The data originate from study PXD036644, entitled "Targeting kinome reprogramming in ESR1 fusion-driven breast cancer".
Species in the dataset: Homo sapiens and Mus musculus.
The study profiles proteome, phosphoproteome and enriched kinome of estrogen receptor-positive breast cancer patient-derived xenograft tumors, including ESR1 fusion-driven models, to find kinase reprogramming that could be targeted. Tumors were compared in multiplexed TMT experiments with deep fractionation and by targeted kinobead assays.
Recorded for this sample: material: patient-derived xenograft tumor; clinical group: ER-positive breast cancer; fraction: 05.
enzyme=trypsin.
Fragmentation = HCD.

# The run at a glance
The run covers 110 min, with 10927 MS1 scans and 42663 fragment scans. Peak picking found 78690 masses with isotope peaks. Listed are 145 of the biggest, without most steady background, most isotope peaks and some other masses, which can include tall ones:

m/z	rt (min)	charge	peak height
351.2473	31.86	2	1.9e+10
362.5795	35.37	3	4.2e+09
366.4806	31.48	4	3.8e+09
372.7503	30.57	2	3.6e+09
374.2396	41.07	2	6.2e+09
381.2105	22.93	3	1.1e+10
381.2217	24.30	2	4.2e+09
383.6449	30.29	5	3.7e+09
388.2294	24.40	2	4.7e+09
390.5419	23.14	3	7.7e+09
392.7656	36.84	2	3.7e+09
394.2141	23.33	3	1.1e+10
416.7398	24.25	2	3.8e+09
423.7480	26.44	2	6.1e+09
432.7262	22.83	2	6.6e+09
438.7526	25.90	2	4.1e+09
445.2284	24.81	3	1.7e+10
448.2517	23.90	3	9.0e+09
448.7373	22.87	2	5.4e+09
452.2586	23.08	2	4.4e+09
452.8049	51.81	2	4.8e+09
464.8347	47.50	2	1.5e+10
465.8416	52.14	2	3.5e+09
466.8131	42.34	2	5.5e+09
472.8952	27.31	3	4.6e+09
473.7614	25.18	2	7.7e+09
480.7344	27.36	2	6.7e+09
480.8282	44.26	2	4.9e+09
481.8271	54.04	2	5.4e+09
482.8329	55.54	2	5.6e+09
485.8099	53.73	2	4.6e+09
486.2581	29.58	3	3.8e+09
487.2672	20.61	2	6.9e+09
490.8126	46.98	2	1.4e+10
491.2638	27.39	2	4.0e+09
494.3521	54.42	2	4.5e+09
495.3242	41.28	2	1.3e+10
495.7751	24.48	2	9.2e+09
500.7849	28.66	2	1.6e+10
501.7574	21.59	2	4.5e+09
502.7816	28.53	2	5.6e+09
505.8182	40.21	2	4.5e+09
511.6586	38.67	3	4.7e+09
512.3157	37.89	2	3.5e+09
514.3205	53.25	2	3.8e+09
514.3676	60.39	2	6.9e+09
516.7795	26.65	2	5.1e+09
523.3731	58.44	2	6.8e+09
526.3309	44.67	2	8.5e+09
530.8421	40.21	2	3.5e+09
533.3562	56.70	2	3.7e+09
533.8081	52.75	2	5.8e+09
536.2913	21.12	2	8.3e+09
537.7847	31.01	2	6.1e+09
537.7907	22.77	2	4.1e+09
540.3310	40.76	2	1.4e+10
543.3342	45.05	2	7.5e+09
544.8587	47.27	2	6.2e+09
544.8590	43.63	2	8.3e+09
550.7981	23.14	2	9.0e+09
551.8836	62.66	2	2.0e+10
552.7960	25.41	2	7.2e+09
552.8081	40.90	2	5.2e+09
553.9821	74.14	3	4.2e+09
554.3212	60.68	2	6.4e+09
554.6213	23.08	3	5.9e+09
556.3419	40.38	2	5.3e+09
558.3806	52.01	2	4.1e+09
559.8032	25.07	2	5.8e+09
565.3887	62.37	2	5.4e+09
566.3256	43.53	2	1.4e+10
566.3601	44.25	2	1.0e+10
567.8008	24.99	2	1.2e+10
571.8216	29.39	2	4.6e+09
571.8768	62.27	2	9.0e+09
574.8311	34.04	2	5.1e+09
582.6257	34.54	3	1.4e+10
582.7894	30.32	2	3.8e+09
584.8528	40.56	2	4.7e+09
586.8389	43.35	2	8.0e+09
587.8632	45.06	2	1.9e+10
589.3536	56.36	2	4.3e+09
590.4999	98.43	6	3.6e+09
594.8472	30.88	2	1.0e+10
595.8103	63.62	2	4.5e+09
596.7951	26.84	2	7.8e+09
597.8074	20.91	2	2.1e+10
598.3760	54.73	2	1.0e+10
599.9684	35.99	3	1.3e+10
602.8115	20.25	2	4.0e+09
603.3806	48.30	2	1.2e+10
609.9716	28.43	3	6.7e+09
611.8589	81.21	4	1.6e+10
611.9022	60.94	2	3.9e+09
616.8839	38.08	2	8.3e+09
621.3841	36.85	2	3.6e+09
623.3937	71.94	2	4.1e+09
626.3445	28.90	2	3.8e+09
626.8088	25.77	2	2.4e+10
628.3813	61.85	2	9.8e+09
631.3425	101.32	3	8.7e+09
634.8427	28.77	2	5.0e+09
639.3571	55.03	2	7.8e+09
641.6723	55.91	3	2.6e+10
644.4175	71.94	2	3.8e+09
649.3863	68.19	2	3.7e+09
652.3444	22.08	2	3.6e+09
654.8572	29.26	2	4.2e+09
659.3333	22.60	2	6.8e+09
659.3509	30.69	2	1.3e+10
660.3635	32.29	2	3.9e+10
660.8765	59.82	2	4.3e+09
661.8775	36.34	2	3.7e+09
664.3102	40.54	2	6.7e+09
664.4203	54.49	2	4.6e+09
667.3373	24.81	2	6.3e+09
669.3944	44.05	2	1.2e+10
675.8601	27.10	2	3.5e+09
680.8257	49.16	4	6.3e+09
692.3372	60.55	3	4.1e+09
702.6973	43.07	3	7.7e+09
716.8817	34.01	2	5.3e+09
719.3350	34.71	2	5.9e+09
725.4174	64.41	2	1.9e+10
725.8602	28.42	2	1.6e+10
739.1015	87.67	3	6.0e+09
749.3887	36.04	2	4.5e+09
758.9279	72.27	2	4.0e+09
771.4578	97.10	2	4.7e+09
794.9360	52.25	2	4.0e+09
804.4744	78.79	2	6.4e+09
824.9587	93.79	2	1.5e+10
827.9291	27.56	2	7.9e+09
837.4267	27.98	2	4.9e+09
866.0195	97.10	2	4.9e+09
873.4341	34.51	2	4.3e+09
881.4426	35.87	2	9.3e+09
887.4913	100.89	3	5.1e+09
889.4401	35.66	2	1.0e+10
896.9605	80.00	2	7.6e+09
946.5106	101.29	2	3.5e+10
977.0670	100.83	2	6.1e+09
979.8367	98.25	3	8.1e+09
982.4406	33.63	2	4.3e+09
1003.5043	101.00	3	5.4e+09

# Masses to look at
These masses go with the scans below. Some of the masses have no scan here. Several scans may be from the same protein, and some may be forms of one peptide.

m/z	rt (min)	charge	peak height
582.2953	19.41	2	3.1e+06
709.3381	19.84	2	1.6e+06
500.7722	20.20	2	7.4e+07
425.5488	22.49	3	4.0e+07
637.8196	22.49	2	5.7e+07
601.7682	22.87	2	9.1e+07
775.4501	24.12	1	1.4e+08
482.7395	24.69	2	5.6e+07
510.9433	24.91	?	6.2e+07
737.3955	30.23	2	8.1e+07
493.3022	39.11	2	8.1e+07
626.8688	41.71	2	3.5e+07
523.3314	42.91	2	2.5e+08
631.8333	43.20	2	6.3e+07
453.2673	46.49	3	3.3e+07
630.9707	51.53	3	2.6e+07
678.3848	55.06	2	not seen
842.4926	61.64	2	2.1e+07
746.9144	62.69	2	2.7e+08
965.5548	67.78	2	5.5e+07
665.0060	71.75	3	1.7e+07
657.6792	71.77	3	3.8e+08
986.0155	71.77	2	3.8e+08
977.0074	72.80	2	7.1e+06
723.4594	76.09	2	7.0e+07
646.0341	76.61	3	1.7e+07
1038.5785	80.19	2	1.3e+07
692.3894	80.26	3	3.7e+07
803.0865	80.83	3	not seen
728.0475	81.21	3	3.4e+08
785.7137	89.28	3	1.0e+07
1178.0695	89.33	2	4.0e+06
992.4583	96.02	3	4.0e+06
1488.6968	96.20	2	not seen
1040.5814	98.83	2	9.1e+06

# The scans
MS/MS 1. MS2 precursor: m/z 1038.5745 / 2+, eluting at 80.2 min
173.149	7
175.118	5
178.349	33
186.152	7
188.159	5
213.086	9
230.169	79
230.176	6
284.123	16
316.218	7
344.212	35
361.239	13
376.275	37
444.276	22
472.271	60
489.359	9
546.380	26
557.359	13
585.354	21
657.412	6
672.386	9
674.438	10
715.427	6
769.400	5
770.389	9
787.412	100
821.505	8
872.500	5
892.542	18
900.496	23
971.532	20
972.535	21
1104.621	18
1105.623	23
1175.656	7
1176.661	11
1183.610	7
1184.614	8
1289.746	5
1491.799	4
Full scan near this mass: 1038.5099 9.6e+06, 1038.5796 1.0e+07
Leading candidate: (tmt)-NQISDIAPDAFQGLK(tmt) picked at isotope +1, 0.99
From: Slit homolog 3 protein (SLIT3, O75094)
Assigned peaks: 213.086 (internal-PD), 230.169 (whole tag), 284.123 (internal-APD), 316.218 (a1), 344.212 (b1), 376.275 (y1), 444.276 (a2), 472.271 (b2), 489.359 (y2), 546.380 (y3), 557.359 (a3), 585.354 (b3), 657.412 (y4-NH3), 672.386 (b4), 674.438 (y4), 769.400 (b5-H2O), 770.389 (b5-NH3), 787.412 (b5), 821.505 (y5), 872.500 (a6), 892.542 (y6), 900.496 (b6), 971.532 (b7), 972.535 (b7+i), 1104.621 (y8), 1105.623 (y8+i), 1175.656 (y9), 1176.661 (y9+i), 1183.610 (b9), 1184.614 (b9+i)

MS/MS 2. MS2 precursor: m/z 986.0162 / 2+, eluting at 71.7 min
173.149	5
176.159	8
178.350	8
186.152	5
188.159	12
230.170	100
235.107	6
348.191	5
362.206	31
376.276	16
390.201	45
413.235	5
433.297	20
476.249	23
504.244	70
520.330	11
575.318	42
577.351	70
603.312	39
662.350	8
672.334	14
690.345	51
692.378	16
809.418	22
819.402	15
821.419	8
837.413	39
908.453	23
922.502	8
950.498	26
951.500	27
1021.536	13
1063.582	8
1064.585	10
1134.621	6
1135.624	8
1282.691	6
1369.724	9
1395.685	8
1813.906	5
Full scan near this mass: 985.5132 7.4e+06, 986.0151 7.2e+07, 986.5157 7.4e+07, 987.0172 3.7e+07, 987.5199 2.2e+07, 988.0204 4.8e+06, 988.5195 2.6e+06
Leading candidate: (tmt)-C(cam)NVSFLLSEDGSGK(tmt), 0.99
From: Hexokinase-1 (HK1, P19367)
Assigned peaks: 230.170 (whole tag), 235.107 (internal-SF), 348.191 (internal-SFL), 362.206 (a1), 376.276 (y1), 390.201 (b1), 433.297 (y2), 476.249 (a2), 504.244 (b2), 520.330 (y3), 575.318 (a3), 577.351 (y4), 603.312 (b3), 662.350 (a4), 672.334 (b4-H2O), 690.345 (b4), 692.378 (y5), 809.418 (a5), 819.402 (b5-H2O), 821.419 (y6), 837.413 (b5), 908.453 (y7), 922.502 (a6), 950.498 (b6), 951.500 (b6+i), 1021.536 (y8), 1063.582 (b7), 1064.585 (b7+i), 1134.621 (y9), 1135.624 (y9+i)

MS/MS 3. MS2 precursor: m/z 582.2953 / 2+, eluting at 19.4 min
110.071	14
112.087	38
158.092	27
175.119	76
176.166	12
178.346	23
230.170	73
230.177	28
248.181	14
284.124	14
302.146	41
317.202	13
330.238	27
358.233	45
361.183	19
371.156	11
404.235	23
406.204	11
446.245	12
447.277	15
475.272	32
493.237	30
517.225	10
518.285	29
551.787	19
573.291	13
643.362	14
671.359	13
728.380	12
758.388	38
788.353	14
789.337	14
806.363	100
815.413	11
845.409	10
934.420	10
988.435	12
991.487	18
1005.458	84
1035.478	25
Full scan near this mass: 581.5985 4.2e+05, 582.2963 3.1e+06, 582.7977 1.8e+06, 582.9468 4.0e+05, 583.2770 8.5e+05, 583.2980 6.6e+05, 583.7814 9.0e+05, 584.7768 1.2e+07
Leading candidate: (tmt)-QPSEGSSSR, 0.99
From: Melanoma-associated antigen 1 (MAGEA1, P43355)
Assigned peaks: 112.087 (immonium R-NH3), 158.092 (y1-NH3), 175.119 (y1), 230.170 (whole tag), 330.238 (a1), 358.233 (b1), 371.156 (internal-PSEG), 493.237 (y5), 573.291 (precursor-H2O(2+)), 643.362 (a4), 671.359 (b4), 728.380 (b5), 788.353 (y8-H2O), 789.337 (y8-NH3), 806.363 (y8), 815.413 (b6)

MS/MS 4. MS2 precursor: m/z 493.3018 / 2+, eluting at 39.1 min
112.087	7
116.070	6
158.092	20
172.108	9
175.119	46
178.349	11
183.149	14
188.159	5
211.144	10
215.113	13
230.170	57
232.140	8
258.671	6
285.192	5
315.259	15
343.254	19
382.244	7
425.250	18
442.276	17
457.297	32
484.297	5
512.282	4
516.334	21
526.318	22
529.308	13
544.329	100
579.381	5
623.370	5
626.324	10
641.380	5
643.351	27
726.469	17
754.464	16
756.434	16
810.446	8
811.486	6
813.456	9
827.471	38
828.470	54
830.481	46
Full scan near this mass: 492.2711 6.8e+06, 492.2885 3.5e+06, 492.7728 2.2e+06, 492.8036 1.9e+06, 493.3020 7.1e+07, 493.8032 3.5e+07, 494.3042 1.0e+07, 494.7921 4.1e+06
Leading candidate: (tmt)-LNSPIGR, 0.99
From: DNA-directed RNA polymerase II subunit RPB2 (POLR2B, P30876)
Assigned peaks: 112.087 (immonium R-NH3), 158.092 (y1-NH3), 175.119 (y1), 183.149 (internal-PI-CO), 211.144 (internal-PI), 215.113 (y2-NH3), 230.170 (whole tag), 232.140 (y2), 315.259 (a1), 343.254 (b1), 425.250 (y4-NH3), 442.276 (y4), 457.297 (b2), 484.297 (precursor-H2O(2+)), 512.282 (y5-NH3), 516.334 (a3), 526.318 (b3-H2O), 529.308 (y5), 544.329 (b3), 623.370 (b4-H2O), 626.324 (y6-NH3), 641.380 (b4), 643.351 (y6), 726.469 (a5), 754.464 (b5), 811.486 (b6)

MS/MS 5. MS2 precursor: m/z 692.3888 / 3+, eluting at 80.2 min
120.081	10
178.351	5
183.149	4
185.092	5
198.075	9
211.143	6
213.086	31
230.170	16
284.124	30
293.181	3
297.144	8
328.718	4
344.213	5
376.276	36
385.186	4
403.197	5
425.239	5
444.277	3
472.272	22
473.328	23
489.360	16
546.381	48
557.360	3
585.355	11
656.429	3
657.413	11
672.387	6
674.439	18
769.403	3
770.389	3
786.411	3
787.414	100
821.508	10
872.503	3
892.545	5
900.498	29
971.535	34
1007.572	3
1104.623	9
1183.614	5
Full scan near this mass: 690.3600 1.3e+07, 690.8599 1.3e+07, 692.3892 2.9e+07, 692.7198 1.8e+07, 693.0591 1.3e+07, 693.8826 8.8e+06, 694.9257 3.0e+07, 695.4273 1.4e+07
Leading candidate: (tmt)-NQISDIAPDAFQGLK(tmt), 0.99
From: Slit homolog 3 protein (SLIT3, O75094)
Assigned peaks: 120.081 (immonium F), 185.092 (internal-PD-CO), 213.086 (internal-PD), 230.170 (whole tag), 284.124 (internal-APD), 344.213 (b1), 376.276 (y1), 444.277 (a2), 472.272 (b2), 489.360 (y2), 546.381 (y3), 557.360 (a3), 585.355 (b3), 656.429 (y4-H2O), 657.413 (y4-NH3), 672.387 (b4), 674.439 (y4), 769.403 (b5-H2O), 770.389 (b5-NH3), 787.414 (b5), 821.508 (y5), 872.503 (a6), 892.545 (y6), 900.498 (b6), 971.535 (b7), 1007.572 (y7), 1104.623 (y8), 1183.614 (b9)

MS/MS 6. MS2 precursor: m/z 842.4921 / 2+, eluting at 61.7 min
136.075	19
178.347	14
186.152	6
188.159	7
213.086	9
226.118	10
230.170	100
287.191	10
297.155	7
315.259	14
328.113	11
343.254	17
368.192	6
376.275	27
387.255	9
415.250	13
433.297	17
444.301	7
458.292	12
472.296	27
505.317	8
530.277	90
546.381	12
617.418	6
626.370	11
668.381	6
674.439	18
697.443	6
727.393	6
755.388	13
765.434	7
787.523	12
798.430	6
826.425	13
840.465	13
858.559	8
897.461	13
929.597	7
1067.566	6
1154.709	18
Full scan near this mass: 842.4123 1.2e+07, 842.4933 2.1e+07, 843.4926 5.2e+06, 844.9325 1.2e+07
Leading candidate: (tmt)-GQDPQAALGALGK(tmt), 0.99
From: Valine--tRNA ligase (Vars1, Q9Z1Q9, Mus musculus)
Assigned peaks: 213.086 (internal-DP), 226.118 (internal-PQ), 230.170 (whole tag), 287.191 (b1), 297.155 (internal-PQA), 368.192 (internal-PQAA), 376.275 (y1), 387.255 (a2), 415.250 (b2), 433.297 (y2), 530.277 (b3), 546.381 (y3), 617.418 (y4), 626.370 (y11-H2O(2+)), 674.439 (y5), 727.393 (a5), 755.388 (b5), 787.523 (y6), 798.430 (a6), 826.425 (b6), 858.559 (y7), 897.461 (b7), 929.597 (y8), 1067.566 (b9), 1154.709 (y10)

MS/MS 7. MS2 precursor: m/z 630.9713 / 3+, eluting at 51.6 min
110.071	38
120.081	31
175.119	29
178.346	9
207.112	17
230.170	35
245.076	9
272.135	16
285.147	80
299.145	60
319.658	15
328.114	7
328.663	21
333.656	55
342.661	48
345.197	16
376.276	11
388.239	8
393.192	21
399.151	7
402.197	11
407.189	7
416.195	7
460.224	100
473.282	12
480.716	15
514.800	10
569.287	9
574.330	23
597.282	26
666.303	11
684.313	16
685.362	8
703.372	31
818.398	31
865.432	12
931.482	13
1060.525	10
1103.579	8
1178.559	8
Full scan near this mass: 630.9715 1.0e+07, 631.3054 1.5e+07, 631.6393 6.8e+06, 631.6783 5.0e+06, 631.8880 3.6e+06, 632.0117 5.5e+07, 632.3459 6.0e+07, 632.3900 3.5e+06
Leading candidate: (tmt)-DDHSFELDETALNR, 0.99
From: Atlastin-1 (ATL1, Q8WXF7)
Assigned peaks: 110.071 (immonium H), 120.081 (immonium F), 175.119 (y1), 230.170 (whole tag), 245.076 (internal-DE), 272.135 (y2-NH3), 299.145 (b3(2+)), 333.656 (b4-H2O(2+)), 342.661 (b4(2+)), 345.197 (b1), 407.189 (b5-H2O(2+)), 416.195 (b5(2+)), 460.224 (b2), 473.282 (y4), 480.716 (b6(2+)), 569.287 (a3), 574.330 (y5), 597.282 (b3), 666.303 (b4-H2O), 684.313 (b4), 685.362 (y6-H2O), 703.372 (y6), 818.398 (y7), 931.482 (y8), 1060.525 (y9)

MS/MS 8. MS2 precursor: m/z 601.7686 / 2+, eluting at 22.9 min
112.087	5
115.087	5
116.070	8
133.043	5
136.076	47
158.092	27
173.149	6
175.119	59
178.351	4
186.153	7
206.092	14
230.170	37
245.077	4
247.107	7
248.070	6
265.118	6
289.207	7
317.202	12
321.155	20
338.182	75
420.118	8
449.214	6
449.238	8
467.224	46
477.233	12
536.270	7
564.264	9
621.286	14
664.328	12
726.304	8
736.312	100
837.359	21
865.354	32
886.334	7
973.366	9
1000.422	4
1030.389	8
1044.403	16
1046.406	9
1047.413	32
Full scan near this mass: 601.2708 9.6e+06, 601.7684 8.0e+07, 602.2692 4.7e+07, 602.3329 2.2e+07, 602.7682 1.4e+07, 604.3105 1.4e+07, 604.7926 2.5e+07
Leading candidate: (tmt)-C(cam)SGSEDYR, 0.40; else (tmt)-C(cam)SGSDEYR, 0.15; else (tmt)-SC(cam)GSEDYR, 0.05
The peaks leave doubt about the order of one residue pair.
From: Slit homolog 3 protein (SLIT3, O75094), if the peptide is right
Assigned peaks (first sequence): 112.087 (immonium R-NH3), 133.043 (immonium C(cam)), 136.076 (immonium Y), 158.092 (y1-NH3), 175.119 (y1), 230.170 (whole tag), 245.077 (internal-ED), 321.155 (y2-NH3), 338.182 (y2), 449.238 (a2), 477.233 (b2), 621.286 (b4), 726.304 (y6), 837.359 (a6), 865.354 (b6)

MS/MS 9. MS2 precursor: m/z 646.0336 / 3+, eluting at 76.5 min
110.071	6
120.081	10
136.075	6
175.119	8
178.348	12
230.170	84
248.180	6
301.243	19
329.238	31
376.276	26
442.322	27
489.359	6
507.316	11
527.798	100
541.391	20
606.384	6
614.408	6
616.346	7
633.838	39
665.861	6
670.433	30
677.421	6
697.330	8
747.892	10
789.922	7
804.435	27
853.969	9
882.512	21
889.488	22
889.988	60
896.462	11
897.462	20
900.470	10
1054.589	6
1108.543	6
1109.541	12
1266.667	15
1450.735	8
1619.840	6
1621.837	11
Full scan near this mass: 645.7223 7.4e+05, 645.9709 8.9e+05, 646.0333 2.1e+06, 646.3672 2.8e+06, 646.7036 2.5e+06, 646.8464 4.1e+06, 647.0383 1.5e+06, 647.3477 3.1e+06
Leading candidate: no peptide assigned

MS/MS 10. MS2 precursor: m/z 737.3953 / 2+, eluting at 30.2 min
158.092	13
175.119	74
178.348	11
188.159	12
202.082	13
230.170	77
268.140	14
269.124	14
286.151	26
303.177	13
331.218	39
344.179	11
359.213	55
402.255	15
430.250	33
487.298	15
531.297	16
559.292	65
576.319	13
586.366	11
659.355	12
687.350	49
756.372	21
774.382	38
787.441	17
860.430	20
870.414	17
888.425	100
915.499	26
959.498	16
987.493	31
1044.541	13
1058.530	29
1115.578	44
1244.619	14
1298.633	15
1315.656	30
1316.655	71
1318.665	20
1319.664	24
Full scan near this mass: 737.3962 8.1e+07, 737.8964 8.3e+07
Leading candidate: (tmt)-EAEQSNVALQR, 0.99
From: Tuftelin (TUFT1, Q9NNX1)
Assigned peaks: 158.092 (y1-NH3), 175.119 (y1), 202.082 (internal-SN), 230.170 (whole tag), 286.151 (y2-NH3), 303.177 (y2), 331.218 (a1), 359.213 (b1), 402.255 (a2), 430.250 (b2), 487.298 (y4), 531.297 (a3), 559.292 (b3), 586.366 (y5), 659.355 (a4), 687.350 (b4), 756.372 (b5-H2O), 774.382 (b5), 787.441 (y7), 860.430 (a6), 870.414 (b6-H2O), 888.425 (b6), 915.499 (y8), 959.498 (a7), 987.493 (b7), 1044.541 (y9), 1058.530 (b8), 1115.578 (y10)

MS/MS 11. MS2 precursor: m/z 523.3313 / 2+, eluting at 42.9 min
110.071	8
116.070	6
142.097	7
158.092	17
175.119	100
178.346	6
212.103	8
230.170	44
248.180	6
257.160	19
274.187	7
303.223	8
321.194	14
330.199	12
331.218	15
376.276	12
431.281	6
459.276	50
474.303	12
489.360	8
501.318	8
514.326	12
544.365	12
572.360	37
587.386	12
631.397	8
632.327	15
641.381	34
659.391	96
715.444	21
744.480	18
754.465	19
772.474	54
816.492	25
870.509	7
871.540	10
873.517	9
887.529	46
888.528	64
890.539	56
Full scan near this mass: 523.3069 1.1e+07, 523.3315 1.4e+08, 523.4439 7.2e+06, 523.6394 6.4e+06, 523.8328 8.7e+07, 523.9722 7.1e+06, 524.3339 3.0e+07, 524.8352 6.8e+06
Leading candidate: (tmt)-TQISLVR, 0.99
From: DNA-directed RNA polymerase II subunit RPB2 (POLR2B, P30876)
Assigned peaks: 158.092 (y1-NH3), 175.119 (y1), 230.170 (whole tag), 257.160 (y2-NH3), 274.187 (y2), 303.223 (a1), 331.218 (b1), 431.281 (a2), 459.276 (b2), 474.303 (y4), 514.326 (precursor-H2O(2+)), 544.365 (a3), 572.360 (b3), 587.386 (y5), 631.397 (a4), 641.381 (b4-H2O), 659.391 (b4), 715.444 (y6), 744.480 (a5), 754.465 (b5-H2O), 772.474 (b5), 871.540 (b6)

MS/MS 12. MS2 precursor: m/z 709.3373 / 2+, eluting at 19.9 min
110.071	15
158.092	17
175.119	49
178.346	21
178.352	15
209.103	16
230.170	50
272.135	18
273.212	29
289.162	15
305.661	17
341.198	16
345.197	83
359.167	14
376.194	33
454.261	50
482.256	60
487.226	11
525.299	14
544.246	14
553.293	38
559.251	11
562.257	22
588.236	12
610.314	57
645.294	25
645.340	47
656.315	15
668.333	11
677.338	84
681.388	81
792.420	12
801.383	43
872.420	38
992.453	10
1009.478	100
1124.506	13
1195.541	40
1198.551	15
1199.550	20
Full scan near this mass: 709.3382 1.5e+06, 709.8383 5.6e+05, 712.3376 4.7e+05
Leading candidate: (tmt)-DHAGVM(ox)GESNR, 0.99
From: Rap1 GTPase-GDP dissociation stimulator 1 (RAP1GDS1, P52306)
Assigned peaks: 110.071 (immonium H), 158.092 (y1-NH3), 175.119 (y1), 209.103 (internal-HA), 230.170 (whole tag), 272.135 (y2-NH3), 289.162 (y2), 345.197 (b1), 359.167 (y3-NH3), 376.194 (y3), 454.261 (a2), 482.256 (b2), 487.226 (y4-H2O), 525.299 (a3), 544.246 (y5-H2O), 553.293 (b3), 562.257 (y5), 610.314 (b4), 645.294 (y6-CH4SO), 677.338 (precursor-CH4SO(2+)), 792.420 (b6-CH4SO), 801.383 (y8-CH4SO), 872.420 (y9-CH4SO), 1009.478 (y10-CH4SO)

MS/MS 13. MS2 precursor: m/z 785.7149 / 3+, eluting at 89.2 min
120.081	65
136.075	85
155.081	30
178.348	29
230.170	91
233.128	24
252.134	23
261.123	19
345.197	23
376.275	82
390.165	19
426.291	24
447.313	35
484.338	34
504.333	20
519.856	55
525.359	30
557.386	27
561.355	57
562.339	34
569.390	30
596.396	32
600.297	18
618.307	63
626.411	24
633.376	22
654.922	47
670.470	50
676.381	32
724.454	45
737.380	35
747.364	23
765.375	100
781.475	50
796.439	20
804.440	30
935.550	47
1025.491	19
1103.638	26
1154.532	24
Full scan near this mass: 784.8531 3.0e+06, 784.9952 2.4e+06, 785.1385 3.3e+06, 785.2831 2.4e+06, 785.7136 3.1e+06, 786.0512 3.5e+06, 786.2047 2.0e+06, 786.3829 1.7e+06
Leading candidate: (tmt)-DWSFPYEFSYGADGGAK(tmt), 0.99
From: Atlastin-1 (ATL1, Q8WXF7)
Assigned peaks: 120.081 (immonium F), 136.075 (immonium Y), 230.170 (whole tag), 233.128 (internal-PY-CO), 261.123 (internal-PY), 345.197 (b1), 376.275 (y1), 390.165 (internal-PYE), 447.313 (y2), 504.333 (y3), 561.355 (y4), 600.297 (b3-H2O), 618.307 (b3), 676.381 (y5), 737.380 (a4), 747.364 (y12(2+)), 765.375 (b4), 804.440 (y7), 1025.491 (b6), 1154.532 (b7)

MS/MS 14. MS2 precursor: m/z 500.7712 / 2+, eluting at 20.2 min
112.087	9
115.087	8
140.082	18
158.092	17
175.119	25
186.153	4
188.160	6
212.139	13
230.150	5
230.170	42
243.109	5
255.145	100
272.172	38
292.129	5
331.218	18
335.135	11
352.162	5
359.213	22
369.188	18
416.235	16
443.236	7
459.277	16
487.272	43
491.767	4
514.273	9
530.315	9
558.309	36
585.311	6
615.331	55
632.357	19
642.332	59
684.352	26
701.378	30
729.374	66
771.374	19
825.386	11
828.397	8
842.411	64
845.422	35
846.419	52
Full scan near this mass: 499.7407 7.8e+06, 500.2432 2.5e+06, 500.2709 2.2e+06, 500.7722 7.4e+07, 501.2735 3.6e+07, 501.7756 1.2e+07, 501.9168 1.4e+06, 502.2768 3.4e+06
Leading candidate: (tmt)-EGAAGNPR, 0.99
From: Adaptin ear-binding coat-associated protein 2 (NECAP2, Q9NVZ3)
Assigned peaks: 112.087 (immonium R-NH3), 158.092 (y1-NH3), 175.119 (y1), 230.170 (whole tag), 243.109 (internal-AGN), 255.145 (y2-NH3), 272.172 (y2), 331.218 (a1), 359.213 (b1), 369.188 (y3-NH3), 416.235 (b2), 443.236 (y4), 459.277 (a3), 487.272 (b3), 491.767 (precursor-H2O(2+)), 514.273 (y5), 530.315 (a4), 558.309 (b4), 585.311 (y6), 615.331 (b5), 642.332 (y7), 701.378 (a6), 729.374 (b6)

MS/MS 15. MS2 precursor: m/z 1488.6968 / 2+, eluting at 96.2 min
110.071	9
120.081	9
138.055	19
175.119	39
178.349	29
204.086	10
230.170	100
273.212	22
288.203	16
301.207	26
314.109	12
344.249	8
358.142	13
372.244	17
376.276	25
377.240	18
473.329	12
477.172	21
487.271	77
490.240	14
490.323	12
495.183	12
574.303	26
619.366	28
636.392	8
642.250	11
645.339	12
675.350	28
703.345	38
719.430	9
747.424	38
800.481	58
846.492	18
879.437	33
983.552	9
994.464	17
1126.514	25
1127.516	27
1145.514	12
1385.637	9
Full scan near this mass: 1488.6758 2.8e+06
Leading candidate: (tmt)-AADSEPESEVFEITDFTTASEWER picked at isotope +1, 0.90
From: Rab3 GTPase-activating protein catalytic subunit (RAB3GAP1, Q15042)
Assigned peaks: 120.081 (immonium F), 175.119 (y1), 230.170 (whole tag), 273.212 (a1), 301.207 (b1), 344.249 (a2), 372.244 (b2), 487.271 (b3), 490.240 (y3), 574.303 (b4), 675.350 (a5), 703.345 (b5), 1126.514 (y9), 1127.516 (y9+i), 1145.514 (b9)

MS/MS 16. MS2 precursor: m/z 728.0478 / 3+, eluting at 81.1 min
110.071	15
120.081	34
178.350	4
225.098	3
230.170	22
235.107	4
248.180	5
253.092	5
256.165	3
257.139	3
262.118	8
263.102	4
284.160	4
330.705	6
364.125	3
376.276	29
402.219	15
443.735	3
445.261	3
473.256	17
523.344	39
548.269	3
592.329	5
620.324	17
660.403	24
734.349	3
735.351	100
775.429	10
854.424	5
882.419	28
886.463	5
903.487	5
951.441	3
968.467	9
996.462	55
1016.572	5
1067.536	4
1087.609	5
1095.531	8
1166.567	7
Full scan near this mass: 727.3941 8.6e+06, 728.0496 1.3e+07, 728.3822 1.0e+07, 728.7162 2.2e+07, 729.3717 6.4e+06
Leading candidate: (tmt)-GDAFDFNVALQDHFK(tmt), 0.99
From: Adaptin ear-binding coat-associated protein 2 (NECAP2, Q9NVZ3)
Assigned peaks: 110.071 (immonium H), 120.081 (immonium F), 225.098 (internal-DH-CO), 230.170 (whole tag), 235.107 (internal-FD-CO), 253.092 (internal-DH), 262.118 (internal-FN), 263.102 (internal-FD), 330.705 (y3(2+)), 376.276 (y1), 402.219 (b2), 443.735 (y5-NH3(2+)), 445.261 (a3), 473.256 (b3), 523.344 (y2), 592.329 (a4), 620.324 (b4), 660.403 (y3), 735.351 (b5), 775.429 (y4), 854.424 (a6), 882.419 (b6), 886.463 (y5-NH3), 903.487 (y5), 968.467 (a7), 996.462 (b7), 1016.572 (y6), 1067.536 (a8), 1087.609 (y7), 1095.531 (b8), 1166.567 (b9)

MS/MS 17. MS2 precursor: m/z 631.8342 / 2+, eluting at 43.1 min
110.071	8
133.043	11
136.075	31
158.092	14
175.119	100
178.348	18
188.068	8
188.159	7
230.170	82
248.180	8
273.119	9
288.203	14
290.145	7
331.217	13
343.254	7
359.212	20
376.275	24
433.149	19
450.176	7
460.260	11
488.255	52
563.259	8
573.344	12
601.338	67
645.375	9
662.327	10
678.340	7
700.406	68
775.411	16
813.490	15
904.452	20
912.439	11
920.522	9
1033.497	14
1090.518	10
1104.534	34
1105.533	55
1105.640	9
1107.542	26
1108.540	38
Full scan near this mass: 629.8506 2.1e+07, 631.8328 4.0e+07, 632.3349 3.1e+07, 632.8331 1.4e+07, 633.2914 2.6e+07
Leading candidate: (tmt)-EEIVIC(cam)DR, 0.99
From: Ubiquilin-4 (UBQLN4, Q9NRR5)
Assigned peaks: 133.043 (immonium C(cam)), 158.092 (y1-NH3), 175.119 (y1), 230.170 (whole tag), 273.119 (y2-NH3), 290.145 (y2), 331.217 (a1), 359.212 (b1), 433.149 (y3-NH3), 450.176 (y3), 460.260 (a2), 488.255 (b2), 563.259 (y4), 573.344 (a3), 601.338 (b3), 662.327 (y5), 700.406 (b4), 775.411 (y6), 813.490 (b5), 904.452 (y7)

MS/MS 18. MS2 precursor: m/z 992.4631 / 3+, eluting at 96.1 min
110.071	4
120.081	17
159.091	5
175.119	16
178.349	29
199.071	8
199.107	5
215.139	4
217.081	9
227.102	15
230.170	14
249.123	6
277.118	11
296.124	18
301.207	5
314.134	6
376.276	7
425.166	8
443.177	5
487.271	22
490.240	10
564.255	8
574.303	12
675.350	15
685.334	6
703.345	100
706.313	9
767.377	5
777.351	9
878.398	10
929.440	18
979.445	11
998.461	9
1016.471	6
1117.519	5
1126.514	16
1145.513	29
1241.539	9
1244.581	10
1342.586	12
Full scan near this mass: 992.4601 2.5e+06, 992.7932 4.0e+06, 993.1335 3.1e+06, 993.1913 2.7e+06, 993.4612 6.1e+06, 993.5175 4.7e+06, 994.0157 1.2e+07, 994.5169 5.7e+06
Leading candidate: (tmt)-AADSEPESEVFEITDFTTASEWER, 0.90
From: Rab3 GTPase-activating protein catalytic subunit (RAB3GAP1, Q15042)
Assigned peaks: 120.081 (immonium F), 159.091 (immonium W), 175.119 (y1), 199.071 (internal-SE-H2O), 199.107 (internal-EP-CO), 215.139 (internal-IT), 217.081 (internal-SE), 227.102 (internal-EP), 230.170 (whole tag), 249.123 (internal-FT), 277.118 (internal-FE), 296.124 (internal-SEP-H2O), 301.207 (b1), 314.134 (internal-SEP), 443.177 (internal-SEPE), 487.271 (b3), 490.240 (y3), 574.303 (b4), 675.350 (a5), 685.334 (b5-H2O), 703.345 (b5), 706.313 (y5), 777.351 (y6), 878.398 (y7), 929.440 (b7), 979.445 (y8), 998.461 (b8-H2O), 1016.471 (b8), 1117.519 (a9), 1126.514 (y9), 1145.513 (b9), 1241.539 (y10), 1244.581 (b10), 1342.586 (y11)

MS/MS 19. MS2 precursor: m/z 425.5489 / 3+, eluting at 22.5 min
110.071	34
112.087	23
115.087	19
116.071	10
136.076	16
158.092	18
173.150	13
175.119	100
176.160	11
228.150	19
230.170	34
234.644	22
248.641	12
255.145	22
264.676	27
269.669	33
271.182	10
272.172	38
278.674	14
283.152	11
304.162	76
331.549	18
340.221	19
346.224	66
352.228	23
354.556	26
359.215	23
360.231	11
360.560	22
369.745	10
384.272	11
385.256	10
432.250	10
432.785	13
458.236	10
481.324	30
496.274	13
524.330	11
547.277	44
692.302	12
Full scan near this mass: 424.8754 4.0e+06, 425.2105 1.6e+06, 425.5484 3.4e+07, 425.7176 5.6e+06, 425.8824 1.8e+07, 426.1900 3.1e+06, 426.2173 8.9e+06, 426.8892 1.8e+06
Leading candidate: (tmt)-EHSAYGEPR, 0.98
From: Melanoma-associated antigen 1 (MAGEA1, P43355)
Assigned peaks: 110.071 (immonium H), 112.087 (immonium R-NH3), 136.076 (immonium Y), 158.092 (y1-NH3), 175.119 (y1), 230.170 (whole tag), 248.641 (b2(2+)), 255.145 (y2-NH3), 272.172 (y2), 283.152 (b3-H2O(2+)), 359.215 (b1), 458.236 (y4), 496.274 (b2)

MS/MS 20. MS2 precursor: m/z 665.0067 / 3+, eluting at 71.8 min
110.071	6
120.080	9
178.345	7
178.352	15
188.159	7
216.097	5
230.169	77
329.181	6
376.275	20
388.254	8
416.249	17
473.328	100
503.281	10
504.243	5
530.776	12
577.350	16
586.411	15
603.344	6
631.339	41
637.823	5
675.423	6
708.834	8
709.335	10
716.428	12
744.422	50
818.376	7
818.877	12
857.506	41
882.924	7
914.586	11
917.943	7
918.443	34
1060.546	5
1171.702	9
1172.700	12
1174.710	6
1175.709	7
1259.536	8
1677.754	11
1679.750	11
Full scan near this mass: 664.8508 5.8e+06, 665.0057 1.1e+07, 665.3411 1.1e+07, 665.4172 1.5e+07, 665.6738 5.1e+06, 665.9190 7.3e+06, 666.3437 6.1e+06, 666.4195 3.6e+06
Leading candidate: (tmt)-C(cam)NVSFLLSEDGSGK(tmt) plus a sodium ion in place of a proton (+21.982 Da), site not determined, 0.40
From: Hexokinase-1 (HK1, P19367), if the peptide is right
Assigned peaks: 120.080 (immonium F), 230.169 (whole tag), 376.275 (y1), 504.243 (b2), 577.350 (y4)

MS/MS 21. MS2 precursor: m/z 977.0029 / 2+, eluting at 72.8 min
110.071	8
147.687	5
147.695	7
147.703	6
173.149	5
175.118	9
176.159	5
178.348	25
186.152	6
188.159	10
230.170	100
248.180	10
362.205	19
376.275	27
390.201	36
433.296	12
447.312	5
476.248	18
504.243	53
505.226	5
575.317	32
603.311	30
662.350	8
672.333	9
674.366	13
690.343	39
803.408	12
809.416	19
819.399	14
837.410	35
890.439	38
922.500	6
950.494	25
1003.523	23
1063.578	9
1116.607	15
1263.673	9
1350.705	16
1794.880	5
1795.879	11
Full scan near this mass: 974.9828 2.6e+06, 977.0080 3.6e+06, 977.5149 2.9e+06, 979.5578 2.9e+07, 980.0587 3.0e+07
Relative to scan 2, the neutral mass is about 18.03 Da lighter. Shared peaks include scan 2's b2, b3, b4, b5, b6, b7, y1 and y2. Moved by the same mass: that scan's y5 to 674.366, y6 to 803.408, y7 to 890.439, y8 to 1003.523, y9 to 1116.607.
Leading candidate: (tmt)-C(cam)NVSFLLSED(-h2o)GSGK(tmt), 0.75; else (tmt)-C(cam)NVSFLLSEDGS(-h2o)GK(tmt), 0.15
The fragments leave the site open.
From: Hexokinase-1 (HK1, P19367)
Assigned peaks (first sequence): 230.170 (whole tag), 362.205 (a1), 376.275 (y1), 390.201 (b1), 433.296 (y2), 476.248 (a2), 504.243 (b2), 575.317 (a3), 603.311 (b3), 662.350 (a4), 672.333 (b4-H2O), 674.366 (y5), 690.343 (b4), 803.408 (y6), 809.416 (a5), 819.399 (b5-H2O), 837.410 (b5), 890.439 (y7), 922.500 (a6), 950.494 (b6), 1003.523 (y8), 1063.578 (b7), 1116.607 (y9), 1263.673 (y10), 1350.705 (y11)

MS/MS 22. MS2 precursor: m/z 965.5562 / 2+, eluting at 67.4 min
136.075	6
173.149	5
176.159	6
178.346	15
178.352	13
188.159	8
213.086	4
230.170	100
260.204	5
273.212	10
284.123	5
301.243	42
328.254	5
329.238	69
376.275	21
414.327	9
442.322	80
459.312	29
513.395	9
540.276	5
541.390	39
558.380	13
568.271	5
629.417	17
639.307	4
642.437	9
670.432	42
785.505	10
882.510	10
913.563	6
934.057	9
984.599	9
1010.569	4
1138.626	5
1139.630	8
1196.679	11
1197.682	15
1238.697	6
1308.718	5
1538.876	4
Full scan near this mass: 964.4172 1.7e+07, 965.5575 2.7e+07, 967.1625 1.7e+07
Leading candidate: (tmt)-VLVEPDAGAGVAVM(ox)K(tmt), 0.99
From: Enoyl-CoA delta isomerase 1, mitochondrial (ECI1, P42126)
Assigned peaks: 213.086 (internal-PD), 230.170 (whole tag), 284.123 (internal-PDA), 301.243 (a1), 329.238 (b1), 376.275 (y1), 414.327 (a2), 442.322 (b2), 459.312 (y2-CH4SO), 513.395 (a3), 541.390 (b3), 558.380 (y3-CH4SO), 629.417 (y4-CH4SO), 642.437 (a4), 670.432 (b4), 785.505 (y6-CH4SO), 882.510 (b6), 913.563 (y8-CH4SO), 984.599 (y9-CH4SO), 1010.569 (b8), 1138.626 (b10), 1196.679 (y11-CH4SO), 1197.682 (y11-CH4SO+i)

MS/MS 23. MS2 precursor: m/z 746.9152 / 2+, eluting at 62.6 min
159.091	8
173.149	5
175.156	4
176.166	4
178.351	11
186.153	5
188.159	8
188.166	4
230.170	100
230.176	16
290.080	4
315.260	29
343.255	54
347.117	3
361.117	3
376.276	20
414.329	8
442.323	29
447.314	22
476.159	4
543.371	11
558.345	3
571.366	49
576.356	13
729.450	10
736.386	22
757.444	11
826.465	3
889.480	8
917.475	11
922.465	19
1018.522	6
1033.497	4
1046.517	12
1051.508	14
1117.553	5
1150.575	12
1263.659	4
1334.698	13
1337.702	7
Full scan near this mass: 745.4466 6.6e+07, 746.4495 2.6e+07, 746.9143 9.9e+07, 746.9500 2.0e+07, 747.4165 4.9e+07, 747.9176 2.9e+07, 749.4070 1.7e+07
Leading candidate: (tmt)-LVEWC(cam)EAK(tmt), 0.99
From: Rap1 GTPase-GDP dissociation stimulator 1 (RAP1GDS1, P52306)
Assigned peaks: 159.091 (immonium W), 230.170 (whole tag), 290.080 (internal-C(cam)E), 315.260 (a1), 343.255 (b1), 347.117 (internal-WC(cam)), 361.117 (internal-C(cam)EA), 376.276 (y1), 414.329 (a2), 442.323 (b2), 447.314 (y2), 476.159 (internal-EWC(cam)), 543.371 (a3), 558.345 (y3-H2O), 571.366 (b3), 576.356 (y3), 729.450 (a4), 736.386 (y4), 757.444 (b4), 889.480 (a5), 917.475 (b5), 922.465 (y5), 1018.522 (a6), 1033.497 (y6-H2O), 1046.517 (b6), 1051.508 (y6), 1117.553 (b7), 1150.575 (y7)

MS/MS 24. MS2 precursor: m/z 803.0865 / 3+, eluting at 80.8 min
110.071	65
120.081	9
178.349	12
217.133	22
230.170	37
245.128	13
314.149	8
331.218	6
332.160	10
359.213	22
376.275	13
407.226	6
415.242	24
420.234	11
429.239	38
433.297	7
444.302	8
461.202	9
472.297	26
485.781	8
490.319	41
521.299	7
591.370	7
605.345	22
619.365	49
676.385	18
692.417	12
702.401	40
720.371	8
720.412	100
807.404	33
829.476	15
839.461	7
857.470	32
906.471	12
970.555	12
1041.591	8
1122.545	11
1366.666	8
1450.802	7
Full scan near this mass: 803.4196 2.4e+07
Leading candidate: (tmt)-EIFTHLAPFSEVSDDGGK(tmt), 0.99
From: DENN domain-containing protein 10 (Dennd10, Q9D8N2, Mus musculus)
Assigned peaks: 110.071 (immonium H), 120.081 (immonium F), 217.133 (internal-PF-CO), 230.170 (whole tag), 245.128 (internal-PF), 314.149 (internal-PFS-H2O), 331.218 (a1), 332.160 (internal-PFS), 359.213 (b1), 376.275 (y1), 420.234 (b5-H2O(2+)), 429.239 (b5(2+)), 433.297 (y2), 444.302 (a2), 461.202 (internal-PFSE), 472.297 (b2), 485.781 (b6(2+)), 490.319 (y3), 521.299 (b7(2+)), 591.370 (a3), 605.345 (y4), 619.365 (b3), 692.417 (a4), 702.401 (b4-H2O), 720.371 (y5), 720.412 (b4), 807.404 (y6), 829.476 (a5), 839.461 (b5-H2O), 857.470 (b5), 906.471 (y7), 970.555 (b6), 1041.591 (b7), 1122.545 (y9), 1366.666 (y11)

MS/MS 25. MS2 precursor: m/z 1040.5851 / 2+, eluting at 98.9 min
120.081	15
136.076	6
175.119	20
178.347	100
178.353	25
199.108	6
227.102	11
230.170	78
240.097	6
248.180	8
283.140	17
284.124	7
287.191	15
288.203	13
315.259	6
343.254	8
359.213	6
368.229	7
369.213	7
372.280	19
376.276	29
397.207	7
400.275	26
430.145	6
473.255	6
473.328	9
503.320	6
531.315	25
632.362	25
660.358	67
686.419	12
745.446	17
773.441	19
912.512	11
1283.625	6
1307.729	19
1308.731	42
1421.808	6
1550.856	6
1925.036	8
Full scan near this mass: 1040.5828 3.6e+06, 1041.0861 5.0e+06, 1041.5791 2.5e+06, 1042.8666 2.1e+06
Leading candidate: (tmt)-GLMEIPANLPEGIVEIR, 0.99
From: Slit homolog 3 protein (SLIT3, O75094)
Assigned peaks: 175.119 (y1), 230.170 (whole tag), 283.140 (internal-PAN), 284.124 (internal-PEG), 287.191 (b1), 288.203 (y2), 372.280 (a2), 397.207 (internal-LPEG), 400.275 (b2), 503.320 (a3), 531.315 (b3), 632.362 (a4), 660.358 (b4), 686.419 (y6), 745.446 (a5), 773.441 (b5), 912.512 (y8), 1307.729 (y12)

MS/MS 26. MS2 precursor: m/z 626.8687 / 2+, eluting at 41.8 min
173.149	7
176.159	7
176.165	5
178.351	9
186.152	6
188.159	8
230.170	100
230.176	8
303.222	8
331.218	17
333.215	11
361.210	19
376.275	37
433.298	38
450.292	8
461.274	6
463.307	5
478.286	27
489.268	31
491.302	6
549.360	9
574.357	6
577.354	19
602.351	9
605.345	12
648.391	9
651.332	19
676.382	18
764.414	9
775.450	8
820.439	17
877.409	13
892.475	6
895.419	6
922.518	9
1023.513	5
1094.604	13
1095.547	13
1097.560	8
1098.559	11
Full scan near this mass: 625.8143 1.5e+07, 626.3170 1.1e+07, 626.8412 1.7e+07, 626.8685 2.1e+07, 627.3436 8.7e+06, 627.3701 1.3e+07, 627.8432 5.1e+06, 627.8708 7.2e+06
Leading candidate: (tmt)-TFVAGDGK(tmt), 0.99
From: Glia-derived nexin (Serpine2, Q07235, Mus musculus)
Assigned peaks: 230.170 (whole tag), 303.222 (a1), 331.218 (b1), 376.275 (y1), 433.298 (y2), 450.292 (a2), 478.286 (b2), 549.360 (a3), 577.354 (b3), 605.345 (y4), 648.391 (b4), 676.382 (y5), 775.450 (y6), 820.439 (b6), 922.518 (y7)

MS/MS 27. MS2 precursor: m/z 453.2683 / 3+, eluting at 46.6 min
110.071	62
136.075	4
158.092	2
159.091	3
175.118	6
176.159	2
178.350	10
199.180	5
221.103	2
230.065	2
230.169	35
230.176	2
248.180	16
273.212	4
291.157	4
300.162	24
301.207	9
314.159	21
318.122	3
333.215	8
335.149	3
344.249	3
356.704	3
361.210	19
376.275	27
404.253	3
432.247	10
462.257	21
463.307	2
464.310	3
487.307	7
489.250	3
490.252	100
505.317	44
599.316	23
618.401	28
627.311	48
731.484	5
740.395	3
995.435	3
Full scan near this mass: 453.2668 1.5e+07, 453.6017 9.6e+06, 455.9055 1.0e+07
Leading candidate: (tmt)-MEHLIEK(tmt), 0.99
From: Tuftelin (TUFT1, Q9NNX1)
Assigned peaks: 110.071 (immonium H), 230.169 (whole tag), 314.159 (b3(2+)), 333.215 (a1), 361.210 (b1), 376.275 (y1), 462.257 (a2), 487.307 (y2-H2O), 490.252 (b2), 505.317 (y2), 599.316 (a3), 618.401 (y3), 627.311 (b3), 731.484 (y4), 740.395 (b4)

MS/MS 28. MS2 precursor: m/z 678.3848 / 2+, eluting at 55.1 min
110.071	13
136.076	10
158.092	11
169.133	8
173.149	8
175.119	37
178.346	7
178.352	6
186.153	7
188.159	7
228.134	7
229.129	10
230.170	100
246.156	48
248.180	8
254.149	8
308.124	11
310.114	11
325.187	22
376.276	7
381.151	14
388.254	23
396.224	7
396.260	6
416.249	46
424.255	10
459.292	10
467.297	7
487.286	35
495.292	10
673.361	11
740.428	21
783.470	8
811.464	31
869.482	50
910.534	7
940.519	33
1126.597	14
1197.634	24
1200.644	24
Leading candidate: (tmt)-WAPVGAVAEAR, 0.99
From: RUN domain-containing protein 1 (RUNDC1, Q96C34)
Assigned peaks: 158.092 (y1-NH3), 175.119 (y1), 228.134 (internal-VGA), 229.129 (y2-NH3), 230.170 (whole tag), 246.156 (y2), 254.149 (internal-PVG), 325.187 (internal-APVG), 388.254 (a1), 416.249 (b1), 424.255 (internal-PVGAV), 459.292 (a2), 487.286 (b2), 495.292 (internal-PVGAVA), 673.361 (y7), 740.428 (b5), 783.470 (a6), 811.464 (b6), 869.482 (y9), 910.534 (b7), 940.519 (y10)

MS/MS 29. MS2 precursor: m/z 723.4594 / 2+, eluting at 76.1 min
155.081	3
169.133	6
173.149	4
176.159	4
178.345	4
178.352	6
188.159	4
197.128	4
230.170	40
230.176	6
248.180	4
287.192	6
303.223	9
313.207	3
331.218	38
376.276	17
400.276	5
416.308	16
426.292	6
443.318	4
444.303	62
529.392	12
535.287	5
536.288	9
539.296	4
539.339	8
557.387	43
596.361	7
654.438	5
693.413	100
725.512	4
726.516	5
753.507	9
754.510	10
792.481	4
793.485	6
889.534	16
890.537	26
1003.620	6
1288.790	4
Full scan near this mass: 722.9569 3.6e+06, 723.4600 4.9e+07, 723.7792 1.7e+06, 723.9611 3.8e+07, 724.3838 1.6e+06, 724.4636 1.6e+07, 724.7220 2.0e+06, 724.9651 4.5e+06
Leading candidate: (tmt)-TLLPVPGYK(tmt), 0.99
From: Valine--tRNA ligase (Vars1, Q9Z1Q9, Mus musculus)
Assigned peaks: 155.081 (internal-PG), 169.133 (internal-PV-CO), 197.128 (internal-PV), 230.170 (whole tag), 303.223 (a1), 331.218 (b1), 376.276 (y1), 416.308 (a2), 426.292 (b2-H2O), 444.303 (b2), 529.392 (a3), 539.339 (y2), 557.387 (b3), 596.361 (y3), 654.438 (b4), 693.413 (y4), 725.512 (a5), 753.507 (b5), 792.481 (y5), 889.534 (y6)

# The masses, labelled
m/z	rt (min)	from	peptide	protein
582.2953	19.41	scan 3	(tmt)-QPSEGSSSR	MAGEA1
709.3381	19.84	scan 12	(tmt)-DHAGVM(ox)GESNR	RAP1GDS1
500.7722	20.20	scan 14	(tmt)-EGAAGNPR	NECAP2
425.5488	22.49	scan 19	(tmt)-EHSAYGEPR	MAGEA1
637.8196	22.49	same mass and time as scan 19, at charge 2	(tmt)-EHSAYGEPR	MAGEA1
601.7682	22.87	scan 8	(tmt)-C(cam)SGSEDYR (only a guess)	SLIT3, if the peptide is right
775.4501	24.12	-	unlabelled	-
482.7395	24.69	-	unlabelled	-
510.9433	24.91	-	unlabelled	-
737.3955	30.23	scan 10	(tmt)-EAEQSNVALQR	TUFT1
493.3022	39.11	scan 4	(tmt)-LNSPIGR	POLR2B
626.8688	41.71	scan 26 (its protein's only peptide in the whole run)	(tmt)-TFVAGDGK(tmt)	Serpine2 (rests on one peptide)
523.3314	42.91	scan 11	(tmt)-TQISLVR	POLR2B
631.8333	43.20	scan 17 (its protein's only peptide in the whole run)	(tmt)-EEIVIC(cam)DR	UBQLN4 (rests on one peptide)
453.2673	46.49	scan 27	(tmt)-MEHLIEK(tmt)	TUFT1
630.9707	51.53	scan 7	(tmt)-DDHSFELDETALNR	ATL1
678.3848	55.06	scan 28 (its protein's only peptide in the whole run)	(tmt)-WAPVGAVAEAR	RUNDC1 (rests on one peptide)
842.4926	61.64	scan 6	(tmt)-GQDPQAALGALGK(tmt)	Vars1
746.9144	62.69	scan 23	(tmt)-LVEWC(cam)EAK(tmt)	RAP1GDS1
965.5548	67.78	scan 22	(tmt)-VLVEPDAGAGVAVM(ox)K(tmt)	ECI1
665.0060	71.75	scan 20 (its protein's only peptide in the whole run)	(tmt)-C(cam)NVSFLLSEDGSGK(tmt) with a sodium ion in place of a proton (+21.982 Da) (unlocalised) (only a guess)	HK1, if the peptide is right (rests on one peptide)
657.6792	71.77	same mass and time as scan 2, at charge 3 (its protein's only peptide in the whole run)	(tmt)-C(cam)NVSFLLSEDGSGK(tmt)	HK1 (rests on one peptide)
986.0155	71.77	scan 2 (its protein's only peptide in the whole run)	(tmt)-C(cam)NVSFLLSEDGSGK(tmt)	HK1 (rests on one peptide)
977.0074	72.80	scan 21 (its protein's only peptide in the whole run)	(tmt)-C(cam)NVSFLLSED(-h2o)GSGK(tmt) (site uncertain)	HK1 (rests on one peptide)
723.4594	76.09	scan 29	(tmt)-TLLPVPGYK(tmt)	Vars1
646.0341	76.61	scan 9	unlabelled	-
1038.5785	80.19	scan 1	(tmt)-NQISDIAPDAFQGLK(tmt) picked at isotope +1	SLIT3
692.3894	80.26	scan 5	(tmt)-NQISDIAPDAFQGLK(tmt)	SLIT3
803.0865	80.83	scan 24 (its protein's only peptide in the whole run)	(tmt)-EIFTHLAPFSEVSDDGGK(tmt)	Dennd10 (rests on one peptide)
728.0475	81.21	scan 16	(tmt)-GDAFDFNVALQDHFK(tmt)	NECAP2
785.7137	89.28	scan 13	(tmt)-DWSFPYEFSYGADGGAK(tmt)	ATL1
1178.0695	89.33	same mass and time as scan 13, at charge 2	(tmt)-DWSFPYEFSYGADGGAK(tmt)	ATL1
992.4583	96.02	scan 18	(tmt)-AADSEPESEVFEITDFTTASEWER	RAB3GAP1
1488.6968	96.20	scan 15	(tmt)-AADSEPESEVFEITDFTTASEWER picked at isotope +1	RAB3GAP1
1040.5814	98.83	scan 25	(tmt)-GLMEIPANLPEGIVEIR	SLIT3

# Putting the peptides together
- Scans 1, 5 and 25: 2 peptides of Slit homolog 3 protein (SLIT3, O75094). These scans cover residues 297-313 and 341-355 of its 1523 residues. Scan 8 may belong here too.
- Scans 3 and 19: 2 peptides of Melanoma-associated antigen 1 (MAGEA1, P43355). These scans cover residues 75-83 and 228-236 of its 309 residues.
- Scans 4 and 11: 2 peptides of DNA-directed RNA polymerase II subunit RPB2 (POLR2B, P30876). These scans cover residues 485-491 and 1144-1150 of its 1174 residues.
- Scans 6 and 29: 2 peptides of Valine--tRNA ligase (Vars1, Q9Z1Q9, Mus musculus). These scans cover residues 125-137 and 498-506 of its 1263 residues.
- Scans 7 and 13: 2 peptides of Atlastin-1 (ATL1, Q8WXF7). These scans cover residues 42-55 and 218-234 of its 558 residues.
- Scans 10 and 27: 2 peptides of Tuftelin (TUFT1, Q9NNX1). These scans cover residues 207-217 and 344-350 of its 390 residues.
- Scans 12 and 23: 2 peptides of Rap1 GTPase-GDP dissociation stimulator 1 (RAP1GDS1, P52306). These scans cover residues 450-468 of its 607 residues.
- Scans 14 and 16: 2 peptides of Adaptin ear-binding coat-associated protein 2 (NECAP2, Q9NVZ3). These scans cover residues 113-127 and 169-176 of its 263 residues.